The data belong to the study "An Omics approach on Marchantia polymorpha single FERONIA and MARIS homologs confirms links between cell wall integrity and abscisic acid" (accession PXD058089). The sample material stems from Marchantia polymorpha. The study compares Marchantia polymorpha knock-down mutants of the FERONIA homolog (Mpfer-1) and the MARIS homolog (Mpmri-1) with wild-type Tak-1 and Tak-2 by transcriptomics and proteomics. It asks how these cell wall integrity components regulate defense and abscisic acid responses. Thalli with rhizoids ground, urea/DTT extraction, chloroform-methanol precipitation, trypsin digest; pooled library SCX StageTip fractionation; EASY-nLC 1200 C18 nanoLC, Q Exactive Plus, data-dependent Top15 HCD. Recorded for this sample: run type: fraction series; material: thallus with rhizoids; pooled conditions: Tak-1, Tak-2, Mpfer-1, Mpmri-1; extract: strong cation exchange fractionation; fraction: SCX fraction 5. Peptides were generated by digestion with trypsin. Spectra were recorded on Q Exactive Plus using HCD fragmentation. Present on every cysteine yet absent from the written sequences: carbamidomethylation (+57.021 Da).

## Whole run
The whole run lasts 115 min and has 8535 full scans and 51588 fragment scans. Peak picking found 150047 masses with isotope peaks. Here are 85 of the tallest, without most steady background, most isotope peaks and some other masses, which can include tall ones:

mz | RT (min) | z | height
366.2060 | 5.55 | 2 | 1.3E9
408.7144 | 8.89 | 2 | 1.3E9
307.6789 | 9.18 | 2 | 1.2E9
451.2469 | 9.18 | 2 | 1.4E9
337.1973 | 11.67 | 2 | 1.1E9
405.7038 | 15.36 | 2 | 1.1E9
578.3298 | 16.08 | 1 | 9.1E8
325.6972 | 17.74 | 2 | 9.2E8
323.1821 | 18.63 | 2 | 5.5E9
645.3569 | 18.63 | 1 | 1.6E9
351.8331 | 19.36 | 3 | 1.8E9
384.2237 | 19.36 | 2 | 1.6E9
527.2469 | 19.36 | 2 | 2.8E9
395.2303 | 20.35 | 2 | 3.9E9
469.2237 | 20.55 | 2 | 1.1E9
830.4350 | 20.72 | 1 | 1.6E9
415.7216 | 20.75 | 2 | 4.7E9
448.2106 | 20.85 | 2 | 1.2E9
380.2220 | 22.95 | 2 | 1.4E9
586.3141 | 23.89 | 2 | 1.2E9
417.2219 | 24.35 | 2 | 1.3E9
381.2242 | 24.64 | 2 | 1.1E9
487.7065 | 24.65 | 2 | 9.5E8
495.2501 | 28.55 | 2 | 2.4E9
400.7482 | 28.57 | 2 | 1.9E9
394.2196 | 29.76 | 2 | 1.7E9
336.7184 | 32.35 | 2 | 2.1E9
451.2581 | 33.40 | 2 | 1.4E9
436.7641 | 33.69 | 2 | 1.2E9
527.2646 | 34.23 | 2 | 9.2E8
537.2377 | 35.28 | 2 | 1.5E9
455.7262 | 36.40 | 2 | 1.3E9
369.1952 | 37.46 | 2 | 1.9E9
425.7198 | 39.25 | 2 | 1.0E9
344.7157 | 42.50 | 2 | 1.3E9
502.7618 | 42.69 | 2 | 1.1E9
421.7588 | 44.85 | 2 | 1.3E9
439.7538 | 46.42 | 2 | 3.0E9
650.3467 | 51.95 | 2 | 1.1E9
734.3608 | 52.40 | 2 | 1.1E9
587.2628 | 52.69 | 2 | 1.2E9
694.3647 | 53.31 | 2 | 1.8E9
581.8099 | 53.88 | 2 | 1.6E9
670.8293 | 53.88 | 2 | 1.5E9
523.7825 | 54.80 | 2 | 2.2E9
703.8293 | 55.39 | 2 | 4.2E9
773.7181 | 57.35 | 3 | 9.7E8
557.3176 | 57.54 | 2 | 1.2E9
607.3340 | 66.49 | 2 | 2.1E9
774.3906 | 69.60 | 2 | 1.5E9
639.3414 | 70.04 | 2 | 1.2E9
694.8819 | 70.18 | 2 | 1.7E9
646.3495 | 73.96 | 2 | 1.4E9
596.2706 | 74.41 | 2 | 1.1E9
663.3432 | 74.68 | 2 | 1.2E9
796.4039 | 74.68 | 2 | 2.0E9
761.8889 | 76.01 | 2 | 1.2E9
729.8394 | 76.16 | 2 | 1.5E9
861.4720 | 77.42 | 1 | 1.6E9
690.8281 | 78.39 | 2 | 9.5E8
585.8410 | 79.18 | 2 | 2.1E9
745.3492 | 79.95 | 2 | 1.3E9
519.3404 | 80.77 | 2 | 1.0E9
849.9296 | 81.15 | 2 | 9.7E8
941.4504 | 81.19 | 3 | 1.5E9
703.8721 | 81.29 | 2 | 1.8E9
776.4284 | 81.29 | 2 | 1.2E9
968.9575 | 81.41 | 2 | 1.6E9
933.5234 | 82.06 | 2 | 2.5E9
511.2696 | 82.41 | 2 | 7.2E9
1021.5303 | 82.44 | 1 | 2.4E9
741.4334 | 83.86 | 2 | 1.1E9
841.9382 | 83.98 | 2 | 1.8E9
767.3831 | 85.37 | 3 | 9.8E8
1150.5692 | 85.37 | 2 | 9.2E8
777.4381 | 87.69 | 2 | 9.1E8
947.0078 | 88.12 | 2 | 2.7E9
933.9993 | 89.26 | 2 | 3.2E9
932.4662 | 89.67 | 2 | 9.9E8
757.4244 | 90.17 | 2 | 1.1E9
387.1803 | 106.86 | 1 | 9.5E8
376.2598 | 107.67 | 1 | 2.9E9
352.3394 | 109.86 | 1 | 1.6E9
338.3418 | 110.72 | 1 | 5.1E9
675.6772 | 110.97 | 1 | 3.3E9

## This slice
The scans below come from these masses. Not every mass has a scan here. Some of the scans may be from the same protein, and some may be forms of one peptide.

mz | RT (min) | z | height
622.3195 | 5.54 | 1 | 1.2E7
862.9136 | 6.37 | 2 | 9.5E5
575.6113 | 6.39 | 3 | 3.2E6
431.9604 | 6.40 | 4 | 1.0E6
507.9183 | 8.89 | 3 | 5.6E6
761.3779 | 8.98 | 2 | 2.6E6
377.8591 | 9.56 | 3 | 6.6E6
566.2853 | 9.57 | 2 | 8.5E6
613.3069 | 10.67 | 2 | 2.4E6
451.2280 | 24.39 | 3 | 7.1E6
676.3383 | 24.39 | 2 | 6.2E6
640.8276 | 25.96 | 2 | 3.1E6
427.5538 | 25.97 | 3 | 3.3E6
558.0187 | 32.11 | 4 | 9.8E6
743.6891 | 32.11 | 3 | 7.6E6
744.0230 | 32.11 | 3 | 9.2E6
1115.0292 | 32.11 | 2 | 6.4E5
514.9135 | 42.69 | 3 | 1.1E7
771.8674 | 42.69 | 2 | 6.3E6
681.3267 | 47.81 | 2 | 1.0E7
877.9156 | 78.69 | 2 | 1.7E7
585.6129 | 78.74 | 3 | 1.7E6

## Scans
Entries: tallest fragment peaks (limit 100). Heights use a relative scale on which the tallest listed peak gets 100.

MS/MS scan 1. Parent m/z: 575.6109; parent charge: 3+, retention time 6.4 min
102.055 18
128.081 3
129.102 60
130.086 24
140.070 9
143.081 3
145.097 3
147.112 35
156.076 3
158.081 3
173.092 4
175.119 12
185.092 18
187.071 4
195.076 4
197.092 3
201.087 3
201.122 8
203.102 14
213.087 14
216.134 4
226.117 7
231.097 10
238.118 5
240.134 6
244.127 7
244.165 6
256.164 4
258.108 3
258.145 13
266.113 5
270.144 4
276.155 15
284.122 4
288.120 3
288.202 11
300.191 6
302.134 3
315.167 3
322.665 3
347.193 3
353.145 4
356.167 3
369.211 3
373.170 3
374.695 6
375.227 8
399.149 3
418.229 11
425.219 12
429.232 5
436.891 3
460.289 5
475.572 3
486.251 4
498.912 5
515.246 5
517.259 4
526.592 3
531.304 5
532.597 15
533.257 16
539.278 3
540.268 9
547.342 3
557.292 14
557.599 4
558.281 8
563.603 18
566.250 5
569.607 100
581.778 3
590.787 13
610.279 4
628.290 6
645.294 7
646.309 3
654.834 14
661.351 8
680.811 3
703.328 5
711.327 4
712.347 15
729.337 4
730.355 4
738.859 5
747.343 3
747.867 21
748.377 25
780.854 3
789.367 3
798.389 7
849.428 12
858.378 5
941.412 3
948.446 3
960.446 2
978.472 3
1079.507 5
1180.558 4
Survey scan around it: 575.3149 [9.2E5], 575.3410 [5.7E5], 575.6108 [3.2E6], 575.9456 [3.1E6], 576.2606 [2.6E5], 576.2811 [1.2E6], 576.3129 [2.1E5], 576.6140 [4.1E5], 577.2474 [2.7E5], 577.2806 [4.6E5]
Ion assignments: y1 at 147.112, y2 at 276.155, y3 at 347.193, y4 at 418.229, y5 at 533.257, y6 at 661.351, y7 at 748.377, y7²⁺ at 374.695, y8 at 849.428, y8²⁺ at 425.219, y9 at 978.472, y10 at 1079.507, y10²⁺ at 540.268, y11 at 1180.558, y11²⁺ at 590.787, y12²⁺ at 654.834, y13²⁺ at 712.347, y14²⁺ at 747.867, y14³⁺ at 498.912, y15²⁺ at 798.389, y15³⁺ at 532.597, b2 at 231.097, b3 at 302.134, b6 at 646.309, b7 at 747.343, y1-H2O at 129.102, y1-NH3 at 130.086, y2-H2O at 258.145, y5-H2O at 515.246, y6-NH3²⁺ at 322.665, y11-H2O²⁺ at 581.778, y14-H2O²⁺ at 738.859, b2-H2O at 213.087, b3-H2O at 284.122, b4-H2O at 399.149, b6-H2O at 628.290, b7-H2O at 729.337, b8-H2O at 858.378, b12-H2O²⁺ at 645.294, b13-H2O²⁺ at 680.811, b15-H2O²⁺ at 780.854, a1 at 102.055, a2 at 203.102, precursor-H2O³⁺ at 569.607, internal AA at 143.081, internal TA-CO at 145.097, internal TA at 173.092, internal AD at 187.071, internal AE at 201.087, internal SK at 216.134, internal DK at 244.127, internal DAA at 258.108, internal TAD at 288.120, internal ADK at 315.167
Putative peptide: ETADKTTETSKDAAEK
ID confidence: confident

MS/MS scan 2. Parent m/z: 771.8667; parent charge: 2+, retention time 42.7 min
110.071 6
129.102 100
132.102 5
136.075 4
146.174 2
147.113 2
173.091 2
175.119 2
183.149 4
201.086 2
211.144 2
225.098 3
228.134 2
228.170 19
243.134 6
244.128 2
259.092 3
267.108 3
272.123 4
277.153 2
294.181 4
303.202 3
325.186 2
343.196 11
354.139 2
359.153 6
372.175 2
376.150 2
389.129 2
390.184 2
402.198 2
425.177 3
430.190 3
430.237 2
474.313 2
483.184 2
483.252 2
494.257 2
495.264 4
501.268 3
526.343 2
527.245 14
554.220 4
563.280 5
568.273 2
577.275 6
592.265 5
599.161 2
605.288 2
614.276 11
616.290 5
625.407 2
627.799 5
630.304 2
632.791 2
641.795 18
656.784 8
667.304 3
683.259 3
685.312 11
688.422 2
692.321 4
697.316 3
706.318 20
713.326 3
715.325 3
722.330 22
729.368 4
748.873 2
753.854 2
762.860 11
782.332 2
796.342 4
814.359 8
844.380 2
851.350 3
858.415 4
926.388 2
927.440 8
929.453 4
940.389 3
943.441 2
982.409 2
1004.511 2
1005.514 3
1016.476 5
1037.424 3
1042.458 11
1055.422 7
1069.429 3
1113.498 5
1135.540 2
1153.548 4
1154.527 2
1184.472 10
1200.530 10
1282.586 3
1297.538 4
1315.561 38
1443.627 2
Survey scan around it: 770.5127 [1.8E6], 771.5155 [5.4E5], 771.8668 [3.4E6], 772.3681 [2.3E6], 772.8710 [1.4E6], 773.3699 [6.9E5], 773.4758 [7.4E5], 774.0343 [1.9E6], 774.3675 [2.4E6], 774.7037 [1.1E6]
Ion assignments: y1 at 132.102, y3 at 390.184, y4 at 527.245, y5 at 614.276, y6 at 685.312, y7 at 814.359, y8 at 927.440, y9 at 1042.458, y10 at 1113.498, y11 at 1200.530, y12 at 1315.561, y13²⁺ at 722.330, b2 at 228.170, b3 at 343.196, b5 at 501.268, b6 at 616.290, b7 at 729.368, b8 at 858.415, b9 at 929.453, b10 at 1016.476, b11 at 1153.548, b11²⁺ at 577.275, b12 at 1282.586, b12²⁺ at 641.795, b13²⁺ at 706.318, y2-H2O at 243.134, y3-H2O at 372.175, y6-H2O at 667.304, y7-H2O at 796.342, y12-H2O at 1297.538, y13-H2O²⁺ at 713.326, b2-NH3 at 211.144, b3-H2O at 325.186, b5-H2O at 483.252, b11-H2O at 1135.540, b11-H2O²⁺ at 568.273, b12-H2O²⁺ at 632.791, b13-H2O²⁺ at 697.316, precursor-H2O²⁺ at 762.860, internal EA-CO at 173.091, internal EA at 201.086, internal SH at 225.098, internal KD at 244.128, internal EE at 259.092, internal HE at 267.108, internal SHE at 354.139, internal DSAD at 389.129, internal KDSA at 402.198, internal EASH at 425.177, internal SHEE at 483.184, immonium H at 110.071
Putative peptide: VKDSADLEASHEEL
ID confidence: confident

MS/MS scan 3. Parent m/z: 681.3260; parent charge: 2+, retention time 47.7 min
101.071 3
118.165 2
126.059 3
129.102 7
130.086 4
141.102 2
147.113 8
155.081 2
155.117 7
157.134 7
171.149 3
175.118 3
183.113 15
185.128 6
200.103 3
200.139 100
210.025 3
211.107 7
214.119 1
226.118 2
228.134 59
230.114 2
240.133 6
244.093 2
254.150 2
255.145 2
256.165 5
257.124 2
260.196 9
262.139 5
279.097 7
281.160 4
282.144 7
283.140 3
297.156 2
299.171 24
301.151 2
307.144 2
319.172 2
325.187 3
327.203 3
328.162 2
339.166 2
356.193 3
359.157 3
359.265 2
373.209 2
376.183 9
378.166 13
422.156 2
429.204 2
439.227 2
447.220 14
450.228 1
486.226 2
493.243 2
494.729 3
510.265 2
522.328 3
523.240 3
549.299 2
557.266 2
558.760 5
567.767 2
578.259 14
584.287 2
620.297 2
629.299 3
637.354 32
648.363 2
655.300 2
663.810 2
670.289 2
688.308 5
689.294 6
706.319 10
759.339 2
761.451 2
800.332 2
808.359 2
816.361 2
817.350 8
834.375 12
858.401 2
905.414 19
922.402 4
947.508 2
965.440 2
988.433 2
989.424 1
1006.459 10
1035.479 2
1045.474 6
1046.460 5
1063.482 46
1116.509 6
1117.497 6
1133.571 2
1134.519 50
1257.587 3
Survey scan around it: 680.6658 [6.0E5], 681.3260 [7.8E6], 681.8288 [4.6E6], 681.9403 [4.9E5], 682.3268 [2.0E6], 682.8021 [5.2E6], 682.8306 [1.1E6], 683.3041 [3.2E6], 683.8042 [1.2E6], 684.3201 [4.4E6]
Ion assignments: y1 at 147.113, y2 at 262.139, y3 at 376.183, y4 at 447.220, y5 at 578.259, y6 at 706.319, y7 at 834.375, y8 at 905.414, y9 at 1006.459, y10 at 1063.482, y11 at 1134.519, y11²⁺ at 567.767, b2 at 228.134, b3 at 299.171, b4 at 356.193, y1-H2O at 129.102, y1-NH3 at 130.086, y3-NH3 at 359.157, y4-H2O at 429.204, y6-H2O at 688.308, y6-NH3 at 689.294, y7-H2O at 816.361, y7-NH3 at 817.350, y9-H2O²⁺ at 494.729, y10-H2O at 1045.474, y10-NH3 at 1046.460, y10-H2O²⁺ at 523.240, y11-H2O at 1116.509, y11-NH3 at 1117.497, y11-H2O²⁺ at 558.760, b2-NH3 at 211.107, b3-H2O at 281.160, b3-NH3 at 282.144, b4-NH3 at 339.166, b5-H2O at 439.227, b6-H2O at 510.265, a2 at 200.139, internal LA-CO at 157.134, internal LA at 185.128, internal AQ at 200.103, internal AGT at 230.114, internal QQ at 257.124, internal TAQ-H2O at 283.140, internal TAQ at 301.151, internal AQQ at 328.162, immonium Q at 101.071
Putative peptide: NLAGTAQQMANDK
ID confidence: confident

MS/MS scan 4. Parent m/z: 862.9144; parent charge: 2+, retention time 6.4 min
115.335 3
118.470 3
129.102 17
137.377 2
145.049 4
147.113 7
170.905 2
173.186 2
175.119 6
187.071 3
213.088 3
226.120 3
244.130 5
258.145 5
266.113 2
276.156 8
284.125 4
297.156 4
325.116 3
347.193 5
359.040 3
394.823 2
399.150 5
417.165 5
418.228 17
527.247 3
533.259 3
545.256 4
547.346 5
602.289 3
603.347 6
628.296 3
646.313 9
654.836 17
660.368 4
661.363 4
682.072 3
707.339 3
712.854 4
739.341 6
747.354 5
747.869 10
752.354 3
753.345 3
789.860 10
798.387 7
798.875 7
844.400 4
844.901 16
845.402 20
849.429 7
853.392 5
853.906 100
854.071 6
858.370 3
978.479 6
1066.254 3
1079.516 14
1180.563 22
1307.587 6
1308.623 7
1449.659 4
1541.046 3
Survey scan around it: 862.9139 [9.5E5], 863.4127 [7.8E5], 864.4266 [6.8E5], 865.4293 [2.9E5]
Same neutral mass as scan 1, in a different charge state and at about the same time. Recurring here: scan 1's y6, y8, y9, y10, y11, y12²⁺, y14²⁺ and y15²⁺.
Ion assignments: y1 at 147.113, y2 at 276.156, y3 at 347.193, y4 at 418.228, y5 at 533.259, y6 at 661.363, y8 at 849.429, y9 at 978.479, y10 at 1079.516, y11 at 1180.563, y12²⁺ at 654.836, y14²⁺ at 747.869, y15²⁺ at 798.387, b4 at 417.165, b5 at 545.256, b6 at 646.313, b7 at 747.354, b12 at 1307.587, b14 at 1449.659, b15²⁺ at 789.860, y1-H2O at 129.102, y2-H2O at 258.145, y14-NH3²⁺ at 739.341, b2-H2O at 213.088, b3-H2O at 284.125, b4-H2O at 399.150, b5-H2O at 527.247, b6-H2O at 628.296, b8-H2O at 858.370, precursor-H2O²⁺ at 853.906, internal AD at 187.071, internal DK at 244.130
Putative peptide: ETADKTTETSKDAAEK
ID confidence: confident

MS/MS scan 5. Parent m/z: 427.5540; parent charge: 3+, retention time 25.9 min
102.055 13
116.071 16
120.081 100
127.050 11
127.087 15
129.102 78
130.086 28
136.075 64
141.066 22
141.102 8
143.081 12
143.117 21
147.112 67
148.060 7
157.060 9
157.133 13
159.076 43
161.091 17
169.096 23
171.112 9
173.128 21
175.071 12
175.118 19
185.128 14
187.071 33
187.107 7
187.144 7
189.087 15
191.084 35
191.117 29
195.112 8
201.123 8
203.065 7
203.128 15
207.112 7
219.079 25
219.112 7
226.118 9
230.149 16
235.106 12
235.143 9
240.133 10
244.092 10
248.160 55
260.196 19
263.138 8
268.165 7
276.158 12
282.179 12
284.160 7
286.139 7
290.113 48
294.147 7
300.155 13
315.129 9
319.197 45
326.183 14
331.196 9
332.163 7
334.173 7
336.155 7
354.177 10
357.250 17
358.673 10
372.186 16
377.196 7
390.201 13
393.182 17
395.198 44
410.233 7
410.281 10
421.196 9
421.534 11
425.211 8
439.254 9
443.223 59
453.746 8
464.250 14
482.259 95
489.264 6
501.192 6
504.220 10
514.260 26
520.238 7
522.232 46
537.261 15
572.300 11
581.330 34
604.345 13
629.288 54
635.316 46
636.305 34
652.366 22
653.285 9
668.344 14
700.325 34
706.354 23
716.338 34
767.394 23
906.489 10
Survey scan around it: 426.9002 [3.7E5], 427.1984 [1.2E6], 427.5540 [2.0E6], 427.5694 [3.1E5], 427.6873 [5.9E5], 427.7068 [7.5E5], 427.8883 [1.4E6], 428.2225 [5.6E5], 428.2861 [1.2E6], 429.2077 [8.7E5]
Ion assignments: y1 at 147.112, y2 at 248.160, y3 at 319.197, y4 at 482.259, y5 at 581.330, y6 at 652.366, y7 at 767.394, b4 at 372.186, b5 at 443.223, b6 at 514.260, b7 at 629.288, b8 at 700.325, y1-H2O at 129.102, y1-NH3 at 130.086, y2-H2O at 230.149, y2-NH3²⁺ at 116.071, y4-H2O at 464.250, b3-NH3 at 240.133, b3-H2O²⁺ at 120.081, b4-H2O at 354.177, b5-H2O at 425.211, internal AGD at 244.092, internal DAV at 286.139, internal AGDA at 315.129, internal AVY at 334.173, internal YAT at 336.155, immonium Y at 136.075
Putative peptide: KAGDAADAVYATK
ID confidence: confident

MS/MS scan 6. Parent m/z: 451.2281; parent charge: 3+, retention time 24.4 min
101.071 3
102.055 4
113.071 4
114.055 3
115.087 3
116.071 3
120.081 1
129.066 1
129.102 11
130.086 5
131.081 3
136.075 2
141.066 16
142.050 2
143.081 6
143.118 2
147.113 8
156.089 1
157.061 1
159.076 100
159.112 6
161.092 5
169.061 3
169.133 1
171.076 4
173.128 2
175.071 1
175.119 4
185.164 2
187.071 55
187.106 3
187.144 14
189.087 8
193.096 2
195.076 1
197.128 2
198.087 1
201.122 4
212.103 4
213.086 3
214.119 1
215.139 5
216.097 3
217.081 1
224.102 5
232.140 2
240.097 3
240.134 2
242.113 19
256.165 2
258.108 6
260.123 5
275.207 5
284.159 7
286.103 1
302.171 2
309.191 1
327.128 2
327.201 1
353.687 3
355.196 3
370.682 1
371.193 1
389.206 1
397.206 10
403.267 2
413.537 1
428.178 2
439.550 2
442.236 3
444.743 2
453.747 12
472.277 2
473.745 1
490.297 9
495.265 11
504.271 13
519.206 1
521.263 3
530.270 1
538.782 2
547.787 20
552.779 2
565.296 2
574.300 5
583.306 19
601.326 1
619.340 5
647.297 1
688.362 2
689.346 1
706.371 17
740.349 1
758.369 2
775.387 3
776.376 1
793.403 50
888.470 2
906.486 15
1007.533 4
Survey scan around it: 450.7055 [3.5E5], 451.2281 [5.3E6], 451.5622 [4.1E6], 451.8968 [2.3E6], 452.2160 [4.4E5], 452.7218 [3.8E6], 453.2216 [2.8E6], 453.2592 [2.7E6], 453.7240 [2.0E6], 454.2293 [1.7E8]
Ion assignments: y1 at 147.113, y2 at 275.207, y3 at 403.267, y4 at 490.297, y5 at 619.340, y6 at 706.371, y6²⁺ at 353.687, y7 at 793.403, y7²⁺ at 397.206, y8 at 906.486, y8²⁺ at 453.747, y9 at 1007.533, y9²⁺ at 504.271, y10²⁺ at 547.787, y11²⁺ at 583.306, y11³⁺ at 389.206, b2 at 187.071, b3 at 258.108, y1-H2O at 129.102, y1-NH3 at 130.086, y5-H2O at 601.326, y6-H2O at 688.362, y6-NH3 at 689.346, y7-H2O at 775.387, y7-NH3 at 776.376, y8-H2O at 888.470, y8-H2O²⁺ at 444.743, y9-H2O²⁺ at 495.265, y10-H2O²⁺ at 538.782, y11-H2O²⁺ at 574.300, b2-H2O at 169.061, b3-H2O at 240.097, b4-H2O at 327.128, b5-H2O at 428.178, a2 at 159.076, internal AA-CO at 115.087, internal AA at 143.081, internal SS-H2O at 157.061, internal ST-CO at 161.092, internal ST-H2O at 171.076, internal LS-CO at 173.128, internal SS at 175.071, internal TL-CO at 187.144, internal ST at 189.087, internal TL-H2O at 197.128, internal SQ-H2O at 198.087, internal LS at 201.122, internal TL at 215.139, internal SQ at 216.097, internal SE at 217.081, internal AST-H2O at 242.113, internal AST at 260.123, internal STL-H2O at 284.159, internal STL at 302.171, immonium Q at 101.071, immonium E at 102.055
Putative peptide: DAASTLSSESQKK
ID confidence: confident

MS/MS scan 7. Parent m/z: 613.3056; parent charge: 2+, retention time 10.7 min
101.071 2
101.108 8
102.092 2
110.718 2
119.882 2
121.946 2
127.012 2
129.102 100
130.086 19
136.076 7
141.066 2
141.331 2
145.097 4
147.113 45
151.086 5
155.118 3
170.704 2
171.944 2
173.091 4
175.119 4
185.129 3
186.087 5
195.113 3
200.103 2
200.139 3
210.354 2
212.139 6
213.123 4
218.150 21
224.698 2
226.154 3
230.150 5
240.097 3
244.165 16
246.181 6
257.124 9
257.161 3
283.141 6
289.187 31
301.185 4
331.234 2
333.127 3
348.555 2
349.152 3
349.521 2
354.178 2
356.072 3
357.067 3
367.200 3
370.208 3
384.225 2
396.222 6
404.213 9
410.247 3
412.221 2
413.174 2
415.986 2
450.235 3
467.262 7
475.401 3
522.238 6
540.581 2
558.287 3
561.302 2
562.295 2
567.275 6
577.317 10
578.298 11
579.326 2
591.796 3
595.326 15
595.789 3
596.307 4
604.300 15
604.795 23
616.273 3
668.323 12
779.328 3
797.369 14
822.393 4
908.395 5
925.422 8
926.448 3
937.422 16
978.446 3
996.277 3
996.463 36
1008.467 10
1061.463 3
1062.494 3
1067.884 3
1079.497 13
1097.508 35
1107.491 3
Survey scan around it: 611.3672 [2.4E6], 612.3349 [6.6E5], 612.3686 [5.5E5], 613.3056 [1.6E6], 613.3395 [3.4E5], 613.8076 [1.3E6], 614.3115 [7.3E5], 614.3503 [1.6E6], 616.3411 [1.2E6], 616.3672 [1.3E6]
Ion assignments: y1 at 147.113, y2 at 218.150, y3 at 289.187, y4 at 404.213, y5 at 567.275, y6 at 668.323, y7 at 797.369, y8 at 925.422, y9 at 996.463, y10 at 1097.508, b2 at 230.150, b3 at 301.185, b5 at 558.287, b7 at 822.393, b8 at 937.422, b9 at 1008.467, b10 at 1079.497, y1-H2O at 129.102, y1-NH3 at 130.086, y2-H2O at 200.139, y8-NH3 at 908.395, y9-H2O at 978.446, b2-H2O at 212.139, b2-NH3 at 213.123, b4-NH3 at 412.221, a1 at 101.108, precursor-H2O²⁺ at 604.300, precursor-NH3²⁺ at 604.795, internal TA-CO at 145.097, internal TA at 173.091, internal AQ at 200.103, immonium Q at 101.071, immonium Y at 136.076
Putative peptide: KTAQETYDAAK
ID confidence: confident

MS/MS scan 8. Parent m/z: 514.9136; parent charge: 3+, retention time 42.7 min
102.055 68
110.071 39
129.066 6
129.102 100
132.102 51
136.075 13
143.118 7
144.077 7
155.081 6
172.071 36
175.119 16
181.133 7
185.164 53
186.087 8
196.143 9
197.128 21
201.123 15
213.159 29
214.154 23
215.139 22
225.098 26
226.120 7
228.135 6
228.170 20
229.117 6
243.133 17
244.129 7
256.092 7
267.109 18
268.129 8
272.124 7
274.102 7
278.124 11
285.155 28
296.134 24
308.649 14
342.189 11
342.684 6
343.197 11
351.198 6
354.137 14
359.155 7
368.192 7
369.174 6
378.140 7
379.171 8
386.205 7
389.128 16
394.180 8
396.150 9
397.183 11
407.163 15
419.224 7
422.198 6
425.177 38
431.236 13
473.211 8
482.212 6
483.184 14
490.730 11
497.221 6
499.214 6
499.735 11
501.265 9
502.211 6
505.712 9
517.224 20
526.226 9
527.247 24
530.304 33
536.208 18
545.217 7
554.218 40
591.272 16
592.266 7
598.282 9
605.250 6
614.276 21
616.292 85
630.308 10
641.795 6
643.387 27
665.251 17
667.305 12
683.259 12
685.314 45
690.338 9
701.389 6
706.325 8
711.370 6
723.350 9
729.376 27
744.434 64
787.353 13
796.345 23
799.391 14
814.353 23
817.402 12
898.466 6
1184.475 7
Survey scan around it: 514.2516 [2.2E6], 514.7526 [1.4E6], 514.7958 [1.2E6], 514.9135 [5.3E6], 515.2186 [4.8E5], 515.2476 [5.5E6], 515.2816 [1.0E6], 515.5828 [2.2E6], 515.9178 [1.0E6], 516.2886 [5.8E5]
The same neutral mass as scan 2, in a different charge state and at about the same time. The peaks in common include scan 2's b7, b12²⁺, b13²⁺, y1, y4, y5, y6 and y7.
Ion assignments: y1 at 132.102, y4 at 527.247, y5 at 614.276, y6 at 685.314, y7 at 814.353, b2 at 228.170, b3 at 343.197, b5 at 501.265, b6 at 616.292, b6²⁺ at 308.649, b7 at 729.376, b12²⁺ at 641.795, b13²⁺ at 706.325, y2-H2O at 243.133, y6-H2O at 667.305, y7-H2O at 796.345, b6-H2O at 598.282, b7-H2O at 711.370, internal DSA-H2O at 256.092, internal DSA at 274.102, internal ASH-H2O at 278.124, internal ASH at 296.134, internal SHE at 354.137, internal HEE-H2O at 378.140, internal DSAD at 389.128, internal HEE at 396.150, internal EASH at 425.177, internal SHEE at 483.184, immonium E at 102.055, immonium H at 110.071
Putative peptide: VKDSADLEASHEEL
ID confidence: confident

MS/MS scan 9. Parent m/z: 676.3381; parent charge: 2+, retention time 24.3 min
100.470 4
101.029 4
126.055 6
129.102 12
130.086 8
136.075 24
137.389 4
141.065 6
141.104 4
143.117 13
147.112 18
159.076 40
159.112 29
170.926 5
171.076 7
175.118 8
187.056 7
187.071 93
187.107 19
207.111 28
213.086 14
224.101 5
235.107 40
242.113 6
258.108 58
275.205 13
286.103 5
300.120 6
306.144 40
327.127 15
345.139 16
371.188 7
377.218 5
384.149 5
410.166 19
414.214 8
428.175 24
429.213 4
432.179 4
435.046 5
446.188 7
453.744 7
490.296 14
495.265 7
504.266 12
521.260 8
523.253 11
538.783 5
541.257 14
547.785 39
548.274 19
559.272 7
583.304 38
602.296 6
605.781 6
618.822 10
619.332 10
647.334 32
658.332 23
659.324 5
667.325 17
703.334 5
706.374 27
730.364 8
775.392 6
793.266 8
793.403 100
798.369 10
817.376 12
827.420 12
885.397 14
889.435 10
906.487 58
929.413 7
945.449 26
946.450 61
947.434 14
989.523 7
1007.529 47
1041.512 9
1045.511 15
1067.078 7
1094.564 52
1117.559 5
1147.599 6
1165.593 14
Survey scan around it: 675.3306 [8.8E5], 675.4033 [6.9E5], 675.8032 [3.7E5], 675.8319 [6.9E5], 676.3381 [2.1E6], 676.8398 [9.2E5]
Same neutral mass as scan 6, in a different charge state and at about the same time. Shared peaks include scan 6's y6, y7, y8, y8²⁺, y9, y9²⁺, y10²⁺ and y11²⁺.
Ion assignments: y1 at 147.112, y2 at 275.205, y4 at 490.296, y5 at 619.332, y6 at 706.374, y7 at 793.403, y8 at 906.487, y8²⁺ at 453.744, y9 at 1007.529, y9²⁺ at 504.266, y10 at 1094.564, y10²⁺ at 547.785, y11 at 1165.593, y11²⁺ at 583.304, y12²⁺ at 618.822, b2 at 187.071, b3 at 258.108, b4 at 345.139, b5 at 446.188, b6 at 559.272, y1-H2O at 129.102, y1-NH3 at 130.086, y7-H2O at 775.392, y9-H2O at 989.523, y9-H2O²⁺ at 495.265, y10-H2O²⁺ at 538.783, y11-H2O at 1147.599, b4-H2O at 327.127, b5-H2O at 428.175, b6-H2O at 541.257, a2 at 159.076, precursor-H2O²⁺ at 667.325
Putative peptide: DAASTLSSESQKK
ID confidence: confident

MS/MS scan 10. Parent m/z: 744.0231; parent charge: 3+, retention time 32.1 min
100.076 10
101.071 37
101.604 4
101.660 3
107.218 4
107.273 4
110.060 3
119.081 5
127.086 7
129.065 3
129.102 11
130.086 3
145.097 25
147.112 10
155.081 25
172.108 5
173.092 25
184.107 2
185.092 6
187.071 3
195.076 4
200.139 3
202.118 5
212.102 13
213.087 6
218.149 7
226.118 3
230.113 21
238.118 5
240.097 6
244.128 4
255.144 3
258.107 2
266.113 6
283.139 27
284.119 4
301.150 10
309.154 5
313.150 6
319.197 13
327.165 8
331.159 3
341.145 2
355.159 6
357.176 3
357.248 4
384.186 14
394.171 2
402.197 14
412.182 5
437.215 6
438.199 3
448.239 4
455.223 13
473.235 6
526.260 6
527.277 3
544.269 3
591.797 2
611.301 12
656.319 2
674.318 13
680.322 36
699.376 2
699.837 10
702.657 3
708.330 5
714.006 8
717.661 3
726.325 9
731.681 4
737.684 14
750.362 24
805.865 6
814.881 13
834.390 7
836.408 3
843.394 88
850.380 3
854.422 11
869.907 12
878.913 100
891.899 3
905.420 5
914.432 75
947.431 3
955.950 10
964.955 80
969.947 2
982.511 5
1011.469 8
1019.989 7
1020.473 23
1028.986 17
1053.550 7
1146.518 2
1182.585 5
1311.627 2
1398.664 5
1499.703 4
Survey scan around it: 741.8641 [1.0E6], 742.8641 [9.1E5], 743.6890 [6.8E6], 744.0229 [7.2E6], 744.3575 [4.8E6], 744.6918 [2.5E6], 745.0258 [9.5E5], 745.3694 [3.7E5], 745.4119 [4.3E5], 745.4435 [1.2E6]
Ion assignments: y1 at 147.112, y2 at 218.149, y3 at 319.197, y4 at 448.239, y5 at 611.301, y6 at 726.325, y7 at 854.422, y8 at 982.511, y9 at 1053.550, y9²⁺ at 527.277, y10 at 1182.585, y10²⁺ at 591.797, y11 at 1311.627, y11²⁺ at 656.319, y12 at 1398.664, y12²⁺ at 699.837, y13 at 1499.703, y13²⁺ at 750.362, y14²⁺ at 814.881, y15²⁺ at 843.394, y16²⁺ at 878.913, y17²⁺ at 914.432, y18²⁺ at 964.955, y19²⁺ at 1028.986, b2 at 173.092, b3 at 301.150, b4 at 402.197, b5 at 473.235, b6 at 544.269, y1-H2O at 129.102, y1-NH3 at 130.086, y2-H2O at 200.139, y6-NH3²⁺ at 355.159, y7-H2O at 836.408, y15-H2O²⁺ at 834.390, y16-H2O²⁺ at 869.907, y17-H2O²⁺ at 905.420, y19-H2O²⁺ at 1019.989, y19-NH3²⁺ at 1020.473, b2-H2O at 155.081, b3-H2O at 283.139, b3-NH3 at 284.119, b4-H2O at 384.186, b5-H2O at 455.223, b6-H2O at 526.260, a2 at 145.097, precursor-H2O³⁺ at 737.684, internal AG at 129.065, internal GE at 187.071, internal TQ-CO at 202.118, internal TQ-H2O at 212.102, internal TQ at 230.113, internal AGE-H2O at 240.097, internal KD at 244.128, internal AGE at 258.107, internal TQT-H2O at 313.150, internal TQT at 331.159, immonium Q at 101.071
Putative peptide: ATQTAAGETSEEAKKDYETAK picked at isotope +1
ID confidence: confident

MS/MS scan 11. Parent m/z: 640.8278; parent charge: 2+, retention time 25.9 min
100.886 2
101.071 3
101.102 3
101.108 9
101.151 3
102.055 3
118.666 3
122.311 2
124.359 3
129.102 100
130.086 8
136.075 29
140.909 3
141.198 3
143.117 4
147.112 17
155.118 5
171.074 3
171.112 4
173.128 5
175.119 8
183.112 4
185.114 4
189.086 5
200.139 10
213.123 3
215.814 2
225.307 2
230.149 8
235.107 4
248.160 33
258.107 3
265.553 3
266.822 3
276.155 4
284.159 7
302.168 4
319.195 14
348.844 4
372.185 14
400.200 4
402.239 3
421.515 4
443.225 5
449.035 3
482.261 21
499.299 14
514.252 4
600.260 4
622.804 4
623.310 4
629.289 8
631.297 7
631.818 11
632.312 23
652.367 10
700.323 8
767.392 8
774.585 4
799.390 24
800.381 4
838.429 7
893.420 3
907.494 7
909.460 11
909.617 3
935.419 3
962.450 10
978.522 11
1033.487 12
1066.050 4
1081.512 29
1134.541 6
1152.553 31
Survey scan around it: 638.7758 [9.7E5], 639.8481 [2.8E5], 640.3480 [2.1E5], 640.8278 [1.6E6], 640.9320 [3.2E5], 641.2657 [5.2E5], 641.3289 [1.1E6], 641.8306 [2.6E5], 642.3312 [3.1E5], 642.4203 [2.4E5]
Same neutral mass as scan 5, at another charge and at about the same time. Shared peaks include that scan's b7, b8, y1, y2, y3, y4, y6 and y7.
Ion assignments: y1 at 147.112, y2 at 248.160, y3 at 319.195, y4 at 482.261, y6 at 652.367, y7 at 767.392, y8 at 838.429, y9 at 909.460, y11 at 1081.512, y12 at 1152.553, b2 at 200.139, b4 at 372.185, b5 at 443.225, b6 at 514.252, b7 at 629.289, b8 at 700.323, b9 at 799.390, b9²⁺ at 400.200, b10 at 962.450, b11 at 1033.487, b12 at 1134.541, y1-H2O at 129.102, y1-NH3 at 130.086, y2-H2O at 230.149, y3-NH3 at 302.168, b2-NH3 at 183.112, a1 at 101.108, precursor-H2O²⁺ at 631.818, precursor-NH3²⁺ at 632.312, internal AV-CO at 143.117, internal AV at 171.112, internal YA at 235.107, internal DAA at 258.107, immonium Y at 136.075
Putative peptide: KAGDAADAVYATK
ID confidence: confident

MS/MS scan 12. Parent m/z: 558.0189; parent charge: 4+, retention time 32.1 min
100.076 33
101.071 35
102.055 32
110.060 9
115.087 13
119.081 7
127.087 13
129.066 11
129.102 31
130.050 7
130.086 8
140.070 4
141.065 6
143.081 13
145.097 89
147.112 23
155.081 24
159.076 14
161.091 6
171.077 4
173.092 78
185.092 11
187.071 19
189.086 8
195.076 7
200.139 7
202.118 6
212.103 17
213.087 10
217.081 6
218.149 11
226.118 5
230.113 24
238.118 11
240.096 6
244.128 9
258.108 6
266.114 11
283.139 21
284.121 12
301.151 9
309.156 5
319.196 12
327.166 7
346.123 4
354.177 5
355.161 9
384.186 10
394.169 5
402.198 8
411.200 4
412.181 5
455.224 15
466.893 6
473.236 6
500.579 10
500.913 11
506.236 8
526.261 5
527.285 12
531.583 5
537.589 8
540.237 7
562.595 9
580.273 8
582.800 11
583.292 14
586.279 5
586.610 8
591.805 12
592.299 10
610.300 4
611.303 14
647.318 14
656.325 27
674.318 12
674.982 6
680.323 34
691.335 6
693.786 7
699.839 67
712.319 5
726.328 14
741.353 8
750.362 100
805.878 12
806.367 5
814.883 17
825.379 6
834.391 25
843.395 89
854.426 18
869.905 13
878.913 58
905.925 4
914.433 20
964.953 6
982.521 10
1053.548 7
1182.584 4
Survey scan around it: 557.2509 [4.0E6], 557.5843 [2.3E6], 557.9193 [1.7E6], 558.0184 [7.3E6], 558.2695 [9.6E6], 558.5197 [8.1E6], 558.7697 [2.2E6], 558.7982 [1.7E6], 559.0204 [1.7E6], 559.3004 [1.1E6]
Ion assignments: y1 at 147.112, y2 at 218.149, y3 at 319.196, y5 at 611.303, y6 at 726.328, y7 at 854.426, y8 at 982.521, y9 at 1053.548, y9²⁺ at 527.285, y10 at 1182.584, y10²⁺ at 591.805, y11²⁺ at 656.325, y12²⁺ at 699.839, y12³⁺ at 466.893, y13²⁺ at 750.362, y13³⁺ at 500.579, y14²⁺ at 814.883, y15²⁺ at 843.395, y15³⁺ at 562.595, y16²⁺ at 878.913, y16³⁺ at 586.279, y17²⁺ at 914.433, y18²⁺ at 964.953, b2 at 173.092, b3 at 301.151, b4 at 402.198, b5 at 473.236, y1-H2O at 129.102, y1-NH3 at 130.086, y2-H2O at 200.139, y10-H2O²⁺ at 582.800, y11-H2O²⁺ at 647.318, y12-NH3²⁺ at 691.335, y13-H2O²⁺ at 741.353, y14-H2O²⁺ at 805.878, y14-NH3²⁺ at 806.367, y15-H2O²⁺ at 834.391, y16-H2O²⁺ at 869.905, y17-NH3²⁺ at 905.925, b2-H2O at 155.081, b3-H2O at 283.139, b3-NH3 at 284.121, b4-H2O at 384.186, b5-H2O at 455.224, b6-H2O at 526.261, b8-H2O at 712.319, a2 at 145.097, internal AA-CO at 115.087, internal AG at 129.066, internal AA at 143.081, internal GE-CO at 159.076, internal TS-CO at 161.091, internal TS-H2O at 171.077, internal GE at 187.071, internal TS at 189.086, internal TQ-CO at 202.118, internal TQ-H2O at 212.103, internal SE at 217.081, internal TQ at 230.113, internal AGE-H2O at 240.096, internal KD at 244.128, internal AGE at 258.108, internal SEE at 346.123, immonium Q at 101.071, immonium E at 102.055, y13³⁺ isotope at 500.913, y16³⁺ isotope at 586.610
Putative peptide: ATQTAAGETSEEAKKDYETAK
ID confidence: confident

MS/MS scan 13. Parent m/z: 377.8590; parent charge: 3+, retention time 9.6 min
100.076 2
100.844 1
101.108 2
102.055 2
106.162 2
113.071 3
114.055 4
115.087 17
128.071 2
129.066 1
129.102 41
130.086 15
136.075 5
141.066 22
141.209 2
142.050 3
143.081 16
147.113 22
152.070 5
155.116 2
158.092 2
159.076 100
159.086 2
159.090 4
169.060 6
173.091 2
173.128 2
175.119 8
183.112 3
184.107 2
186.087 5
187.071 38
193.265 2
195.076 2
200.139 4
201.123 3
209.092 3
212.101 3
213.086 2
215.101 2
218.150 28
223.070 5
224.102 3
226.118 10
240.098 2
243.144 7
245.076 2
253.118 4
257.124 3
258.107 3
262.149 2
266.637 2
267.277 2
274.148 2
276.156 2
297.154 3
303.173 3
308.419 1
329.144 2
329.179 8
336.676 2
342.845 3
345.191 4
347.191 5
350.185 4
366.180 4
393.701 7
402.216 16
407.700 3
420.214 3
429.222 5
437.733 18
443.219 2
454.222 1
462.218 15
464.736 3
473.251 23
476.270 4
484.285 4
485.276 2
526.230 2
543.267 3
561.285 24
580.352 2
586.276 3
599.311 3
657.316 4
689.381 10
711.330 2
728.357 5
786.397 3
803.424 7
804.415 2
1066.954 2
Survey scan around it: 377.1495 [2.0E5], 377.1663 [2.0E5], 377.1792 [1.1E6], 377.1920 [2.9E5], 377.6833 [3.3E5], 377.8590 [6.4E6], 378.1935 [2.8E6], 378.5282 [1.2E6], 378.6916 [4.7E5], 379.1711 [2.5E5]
Ion assignments: y1 at 147.113, y2 at 218.150, y3 at 347.191, y4 at 462.218, y5 at 561.285, y6 at 689.381, y6²⁺ at 345.191, y7 at 803.424, y7²⁺ at 402.216, y8²⁺ at 437.733, y9²⁺ at 473.251, b2 at 187.071, b3 at 258.107, b4 at 329.144, y1-H2O at 129.102, y1-NH3 at 130.086, y2-H2O at 200.139, y2-NH3 at 201.123, y3-H2O at 329.179, y6-NH3²⁺ at 336.676, y7-NH3 at 786.397, y7-NH3²⁺ at 393.701, y8-NH3²⁺ at 429.222, y9-NH3²⁺ at 464.736, b2-H2O at 169.060, b3-H2O at 240.098, a2 at 159.076, internal AA-CO at 115.087, internal AA at 143.081, internal AN-CO at 158.092, internal AN at 186.087, internal VD at 215.101, internal NK at 243.144, internal DE at 245.076, internal AAN at 257.124, immonium K at 101.108, immonium E at 102.055
Putative peptide: DAAANKVDEAK
ID confidence: confident

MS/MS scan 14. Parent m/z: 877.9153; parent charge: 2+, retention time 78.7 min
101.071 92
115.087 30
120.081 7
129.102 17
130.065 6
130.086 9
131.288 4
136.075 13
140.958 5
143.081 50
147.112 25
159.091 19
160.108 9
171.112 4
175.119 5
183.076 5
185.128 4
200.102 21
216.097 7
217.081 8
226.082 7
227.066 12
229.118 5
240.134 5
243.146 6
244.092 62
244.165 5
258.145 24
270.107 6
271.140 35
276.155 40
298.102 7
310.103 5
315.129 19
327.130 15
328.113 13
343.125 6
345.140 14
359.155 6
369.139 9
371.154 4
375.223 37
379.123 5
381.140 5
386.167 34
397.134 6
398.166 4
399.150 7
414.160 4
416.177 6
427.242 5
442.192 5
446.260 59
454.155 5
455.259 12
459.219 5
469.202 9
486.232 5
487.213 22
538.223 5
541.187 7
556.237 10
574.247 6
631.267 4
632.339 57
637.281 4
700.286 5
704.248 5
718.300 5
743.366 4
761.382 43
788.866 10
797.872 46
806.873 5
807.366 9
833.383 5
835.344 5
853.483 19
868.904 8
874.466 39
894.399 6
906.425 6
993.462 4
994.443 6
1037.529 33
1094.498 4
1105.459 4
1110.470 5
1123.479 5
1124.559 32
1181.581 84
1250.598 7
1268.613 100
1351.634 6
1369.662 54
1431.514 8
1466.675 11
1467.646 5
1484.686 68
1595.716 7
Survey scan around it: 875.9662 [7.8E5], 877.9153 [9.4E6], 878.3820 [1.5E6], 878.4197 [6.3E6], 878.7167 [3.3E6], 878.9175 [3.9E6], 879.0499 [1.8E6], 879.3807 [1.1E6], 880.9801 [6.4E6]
Ion assignments: y1 at 147.112, y2 at 276.155, y3 at 375.223, y4 at 446.260, y5 at 632.339, y6 at 761.382, y7 at 874.466, y8 at 1037.529, y9 at 1124.559, y10 at 1181.581, y11 at 1268.613, y12 at 1369.662, y13 at 1484.686, y14²⁺ at 806.873, b2 at 143.081, b3 at 271.140, b4 at 386.167, b5 at 487.213, b6 at 574.247, b7 at 631.267, b8 at 718.300, b10 at 994.443, b11 at 1123.479, y1-H2O at 129.102, y1-NH3 at 130.086, y2-H2O at 258.145, y6-H2O at 743.366, y11-H2O at 1250.598, y13-H2O at 1466.675, y14-NH3 at 1595.716, y14-H2O²⁺ at 797.872, y15-H2O²⁺ at 833.383, b4-NH3 at 369.139, b5-H2O at 469.202, b6-H2O at 556.237, b8-H2O at 700.286, a2 at 115.087, a3 at 243.146, a5 at 459.219, precursor-H2O²⁺ at 868.904, internal AV at 171.112, internal AQ at 200.102, internal QD-CO at 216.097, internal DT at 217.081, internal VE at 229.118, internal QD at 244.092, internal AQD at 315.129, internal QDT-H2O at 327.130, internal QDT at 345.140, internal AQDT at 416.177, internal EWAV at 486.232, immonium Q at 101.071, immonium Y at 136.075, immonium W at 159.091
Putative peptide: AAQDTSGSYLEWAVEK
ID confidence: confident

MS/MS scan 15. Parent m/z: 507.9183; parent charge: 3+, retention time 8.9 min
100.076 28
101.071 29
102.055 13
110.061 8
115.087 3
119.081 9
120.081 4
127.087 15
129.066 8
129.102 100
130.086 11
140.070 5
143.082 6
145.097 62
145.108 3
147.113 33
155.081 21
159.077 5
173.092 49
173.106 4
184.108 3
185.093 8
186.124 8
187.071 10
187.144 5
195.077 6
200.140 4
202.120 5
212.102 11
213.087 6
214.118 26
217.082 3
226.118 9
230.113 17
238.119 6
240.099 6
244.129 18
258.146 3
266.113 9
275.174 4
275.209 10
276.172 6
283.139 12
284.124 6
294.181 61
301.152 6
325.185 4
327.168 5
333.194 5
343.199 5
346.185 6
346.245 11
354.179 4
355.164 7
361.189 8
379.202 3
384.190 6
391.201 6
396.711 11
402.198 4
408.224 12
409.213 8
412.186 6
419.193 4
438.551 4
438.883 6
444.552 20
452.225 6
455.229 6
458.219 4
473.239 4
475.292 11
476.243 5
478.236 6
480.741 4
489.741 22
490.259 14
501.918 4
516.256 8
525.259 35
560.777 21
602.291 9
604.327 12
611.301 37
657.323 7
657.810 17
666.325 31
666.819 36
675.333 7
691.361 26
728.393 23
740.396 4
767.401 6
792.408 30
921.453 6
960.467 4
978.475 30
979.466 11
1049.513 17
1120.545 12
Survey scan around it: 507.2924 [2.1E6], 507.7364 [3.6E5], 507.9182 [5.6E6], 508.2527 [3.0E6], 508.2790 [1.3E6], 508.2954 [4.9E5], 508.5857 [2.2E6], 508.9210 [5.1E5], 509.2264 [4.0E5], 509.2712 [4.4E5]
Compared with scan 12, the neutral mass is about 707.31 Da lighter. Recurring here: that scan's b2, b3, b4, b5 and y1. Moved by the same mass, divided by the ion's charge: that scan's y8 to 275.209 (y2 here), y12²⁺ to 346.185 (y6²⁺ here), y13²⁺ to 396.711 (y7²⁺ here), y15²⁺ to 489.741 (y9²⁺ here), y16²⁺ to 525.259 (y10²⁺ here).
Ion assignments: y1 at 147.113, y2 at 275.209, y3 at 346.245, y4 at 475.292, y5 at 604.327, y6 at 691.361, y6²⁺ at 346.185, y7 at 792.408, y7²⁺ at 396.711, y8 at 921.453, y9 at 978.475, y9²⁺ at 489.741, y10 at 1049.513, y10²⁺ at 525.259, y11 at 1120.545, y11²⁺ at 560.777, y12²⁺ at 611.301, y13²⁺ at 675.333, b2 at 173.092, b3 at 301.152, b4 at 402.198, b5 at 473.239, y1-H2O at 129.102, y1-NH3 at 130.086, y8-H2O²⁺ at 452.225, y9-H2O at 960.467, y9-H2O²⁺ at 480.741, y10-H2O²⁺ at 516.256, y12-H2O²⁺ at 602.291, y13-H2O²⁺ at 666.325, y13-NH3²⁺ at 666.819, b2-H2O at 155.081, b3-H2O at 283.139, b3-NH3 at 284.124, b4-H2O at 384.190, b5-H2O at 455.229, a2 at 145.097, precursor-H2O³⁺ at 501.918, internal AA-CO at 115.087, internal AG at 129.066, internal AA at 143.082, internal GE-CO at 159.077, internal GE at 187.071, internal AK at 200.140, internal TQ-CO at 202.120, internal TQ-H2O at 212.102, internal SE at 217.082, internal TAA-H2O at 226.118, internal TQ at 230.113, internal TAA at 244.129, immonium Q at 101.071, immonium E at 102.055
Putative peptide: ATQTAAGETSEEAKK
ID confidence: confident

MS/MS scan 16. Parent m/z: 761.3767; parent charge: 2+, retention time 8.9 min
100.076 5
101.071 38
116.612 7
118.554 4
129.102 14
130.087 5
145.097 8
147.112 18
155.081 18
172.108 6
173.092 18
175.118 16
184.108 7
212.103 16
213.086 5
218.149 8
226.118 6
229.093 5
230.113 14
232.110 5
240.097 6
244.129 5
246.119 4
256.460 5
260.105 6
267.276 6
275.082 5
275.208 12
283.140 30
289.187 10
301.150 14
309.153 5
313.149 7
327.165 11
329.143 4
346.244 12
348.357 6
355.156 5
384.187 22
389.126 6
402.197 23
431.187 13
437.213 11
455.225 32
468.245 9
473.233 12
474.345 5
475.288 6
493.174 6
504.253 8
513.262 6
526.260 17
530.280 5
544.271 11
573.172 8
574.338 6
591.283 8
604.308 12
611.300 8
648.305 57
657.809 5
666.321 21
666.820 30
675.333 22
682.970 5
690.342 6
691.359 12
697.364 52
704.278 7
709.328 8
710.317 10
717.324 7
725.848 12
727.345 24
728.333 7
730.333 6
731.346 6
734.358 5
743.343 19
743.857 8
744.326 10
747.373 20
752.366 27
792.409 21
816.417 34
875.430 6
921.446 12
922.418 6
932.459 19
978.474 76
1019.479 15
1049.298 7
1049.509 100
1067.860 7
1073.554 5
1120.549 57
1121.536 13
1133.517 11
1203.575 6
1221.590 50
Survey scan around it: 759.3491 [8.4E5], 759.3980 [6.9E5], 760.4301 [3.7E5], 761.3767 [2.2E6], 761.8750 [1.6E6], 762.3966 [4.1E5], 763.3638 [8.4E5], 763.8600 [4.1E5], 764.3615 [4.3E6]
The same neutral mass as scan 15, at another charge and at about the same time. Recurring here: that scan's y6, y7, y8, y9, y10, y11, y12²⁺ and y13²⁺.
Ion assignments: y1 at 147.112, y2 at 275.208, y3 at 346.244, y4 at 475.288, y6 at 691.359, y7 at 792.409, y8 at 921.446, y9 at 978.474, y10 at 1049.509, y11 at 1120.549, y12 at 1221.590, y12²⁺ at 611.300, y13²⁺ at 675.333, y14²⁺ at 725.848, b2 at 173.092, b3 at 301.150, b4 at 402.197, b5 at 473.233, b6 at 544.271, b8 at 730.333, y1-H2O at 129.102, y1-NH3 at 130.087, y12-H2O at 1203.575, y13-H2O²⁺ at 666.321, y13-NH3²⁺ at 666.820, b2-H2O at 155.081, b3-H2O at 283.140, b4-H2O at 384.187, b5-H2O at 455.225, b6-H2O at 526.260, a2 at 145.097, precursor-H2O²⁺ at 752.366, internal TQ-H2O at 212.103, internal TAA-H2O at 226.118, internal TQ at 230.113, internal TAA at 244.129, internal AAGE at 329.143, immonium Q at 101.071
Putative peptide: ATQTAAGETSEEAKK
ID confidence: confident
Another precursor seems to contribute: NGGCNSGQVGSGTGNR [z=2] - y1 at 175.118, b3 at 229.093, b4 at 389.126, y5 at 504.253, y6 at 591.283, y7 at 648.305, y8 at 747.373, y9 at 875.430, y11 at 1019.479

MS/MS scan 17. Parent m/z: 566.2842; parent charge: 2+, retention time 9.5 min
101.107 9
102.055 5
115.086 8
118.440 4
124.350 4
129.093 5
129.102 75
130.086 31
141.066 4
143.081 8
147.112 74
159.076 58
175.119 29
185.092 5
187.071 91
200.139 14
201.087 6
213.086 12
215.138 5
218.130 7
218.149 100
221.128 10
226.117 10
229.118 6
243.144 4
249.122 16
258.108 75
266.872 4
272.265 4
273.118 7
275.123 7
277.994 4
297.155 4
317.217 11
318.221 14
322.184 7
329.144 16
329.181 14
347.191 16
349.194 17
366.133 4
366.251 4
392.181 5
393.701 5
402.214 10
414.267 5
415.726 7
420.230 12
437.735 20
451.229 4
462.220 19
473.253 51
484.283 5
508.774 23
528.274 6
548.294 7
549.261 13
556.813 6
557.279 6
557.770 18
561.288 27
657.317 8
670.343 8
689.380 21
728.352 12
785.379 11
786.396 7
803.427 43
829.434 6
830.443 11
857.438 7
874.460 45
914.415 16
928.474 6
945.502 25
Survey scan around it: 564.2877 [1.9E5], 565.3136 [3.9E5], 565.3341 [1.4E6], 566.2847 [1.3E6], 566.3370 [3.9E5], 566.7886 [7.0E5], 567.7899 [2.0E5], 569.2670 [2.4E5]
The same neutral mass as scan 13, at another charge and at about the same time. The peaks in common include scan 13's y3, y4, y5, y6, y7, y7²⁺, y8²⁺ and y9²⁺.
Ion assignments: y1 at 147.112, y2 at 218.149, y3 at 347.191, y4 at 462.220, y5 at 561.288, y6 at 689.380, y7 at 803.427, y7²⁺ at 402.214, y8 at 874.460, y8²⁺ at 437.735, y9 at 945.502, y9²⁺ at 473.253, y10²⁺ at 508.774, b2 at 187.071, b3 at 258.108, b4 at 329.144, b7 at 670.343, b8 at 785.379, b9 at 914.415, y1-H2O at 129.102, y1-NH3 at 130.086, y2-H2O at 200.139, y3-H2O at 329.181, y7-NH3 at 786.396, y7-NH3²⁺ at 393.701, y8-NH3 at 857.438, y9-NH3 at 928.474, a2 at 159.076, precursor-H2O²⁺ at 557.279, precursor-NH3²⁺ at 557.770, internal AA-CO at 115.086, internal AA at 143.081, internal EA at 201.087, internal NK at 243.144, immonium K at 101.107, immonium E at 102.055
Putative peptide: DAAANKVDEAK
ID confidence: confident

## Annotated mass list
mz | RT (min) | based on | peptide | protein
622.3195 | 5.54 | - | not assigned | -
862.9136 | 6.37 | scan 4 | ETADKTTETSKDAAEK | Uncharacterized protein (A0AAF6BLK4)
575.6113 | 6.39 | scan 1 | ETADKTTETSKDAAEK | Uncharacterized protein (A0AAF6BLK4)
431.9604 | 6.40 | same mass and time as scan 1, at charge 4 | ETADKTTETSKDAAEK | Uncharacterized protein (A0AAF6BLK4)
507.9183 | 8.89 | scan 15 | ATQTAAGETSEEAKK | Uncharacterized protein (A0AAF6BLK4)
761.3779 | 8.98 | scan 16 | ATQTAAGETSEEAKK | Uncharacterized protein (A0AAF6BLK4)
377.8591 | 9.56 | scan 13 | DAAANKVDEAK | Uncharacterized protein (A0AAF6BLK4)
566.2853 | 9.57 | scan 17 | DAAANKVDEAK | Uncharacterized protein (A0AAF6BLK4)
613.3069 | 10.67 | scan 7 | KTAQETYDAAK | Uncharacterized protein (A0AAF6BLK4)
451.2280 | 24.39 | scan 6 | DAASTLSSESQKK | Uncharacterized protein (A0AAF6BLK4)
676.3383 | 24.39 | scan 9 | DAASTLSSESQKK | Uncharacterized protein (A0AAF6BLK4)
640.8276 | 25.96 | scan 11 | KAGDAADAVYATK | Uncharacterized protein (A0AAF6BLK4)
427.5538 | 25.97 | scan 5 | KAGDAADAVYATK | Uncharacterized protein (A0AAF6BLK4)
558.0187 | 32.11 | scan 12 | ATQTAAGETSEEAKKDYETAK | Uncharacterized protein (A0AAF6BLK4)
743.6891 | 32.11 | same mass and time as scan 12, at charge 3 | ATQTAAGETSEEAKKDYETAK | Uncharacterized protein (A0AAF6BLK4)
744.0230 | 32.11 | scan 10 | ATQTAAGETSEEAKKDYETAK picked at isotope +1 | Uncharacterized protein (A0AAF6BLK4)
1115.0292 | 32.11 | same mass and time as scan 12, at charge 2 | ATQTAAGETSEEAKKDYETAK | Uncharacterized protein (A0AAF6BLK4)
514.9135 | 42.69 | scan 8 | VKDSADLEASHEEL | Uncharacterized protein (A0AAF6BLK4)
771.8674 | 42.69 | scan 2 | VKDSADLEASHEEL | Uncharacterized protein (A0AAF6BLK4)
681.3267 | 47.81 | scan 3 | NLAGTAQQMANDK | Uncharacterized protein (A0AAF6BLK4)
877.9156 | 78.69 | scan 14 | AAQDTSGSYLEWAVEK | Uncharacterized protein (A0AAF6BLK4)
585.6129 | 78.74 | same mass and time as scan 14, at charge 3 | AAQDTSGSYLEWAVEK | Uncharacterized protein (A0AAF6BLK4)

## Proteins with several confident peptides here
- Scans 1, 2, 3, 4, 5, 6, 7, 8, 9, 10, 11, 12, 13, 14, 15, 16 and 17: 10 peptides of Uncharacterized protein (Mp_5g23710, A0AAF6BLK4). These scans cover residues 38-48, 104-119, 137-152, 155-167, 173-197, 253-263, 272-292 and 306-319 of its 319 residues.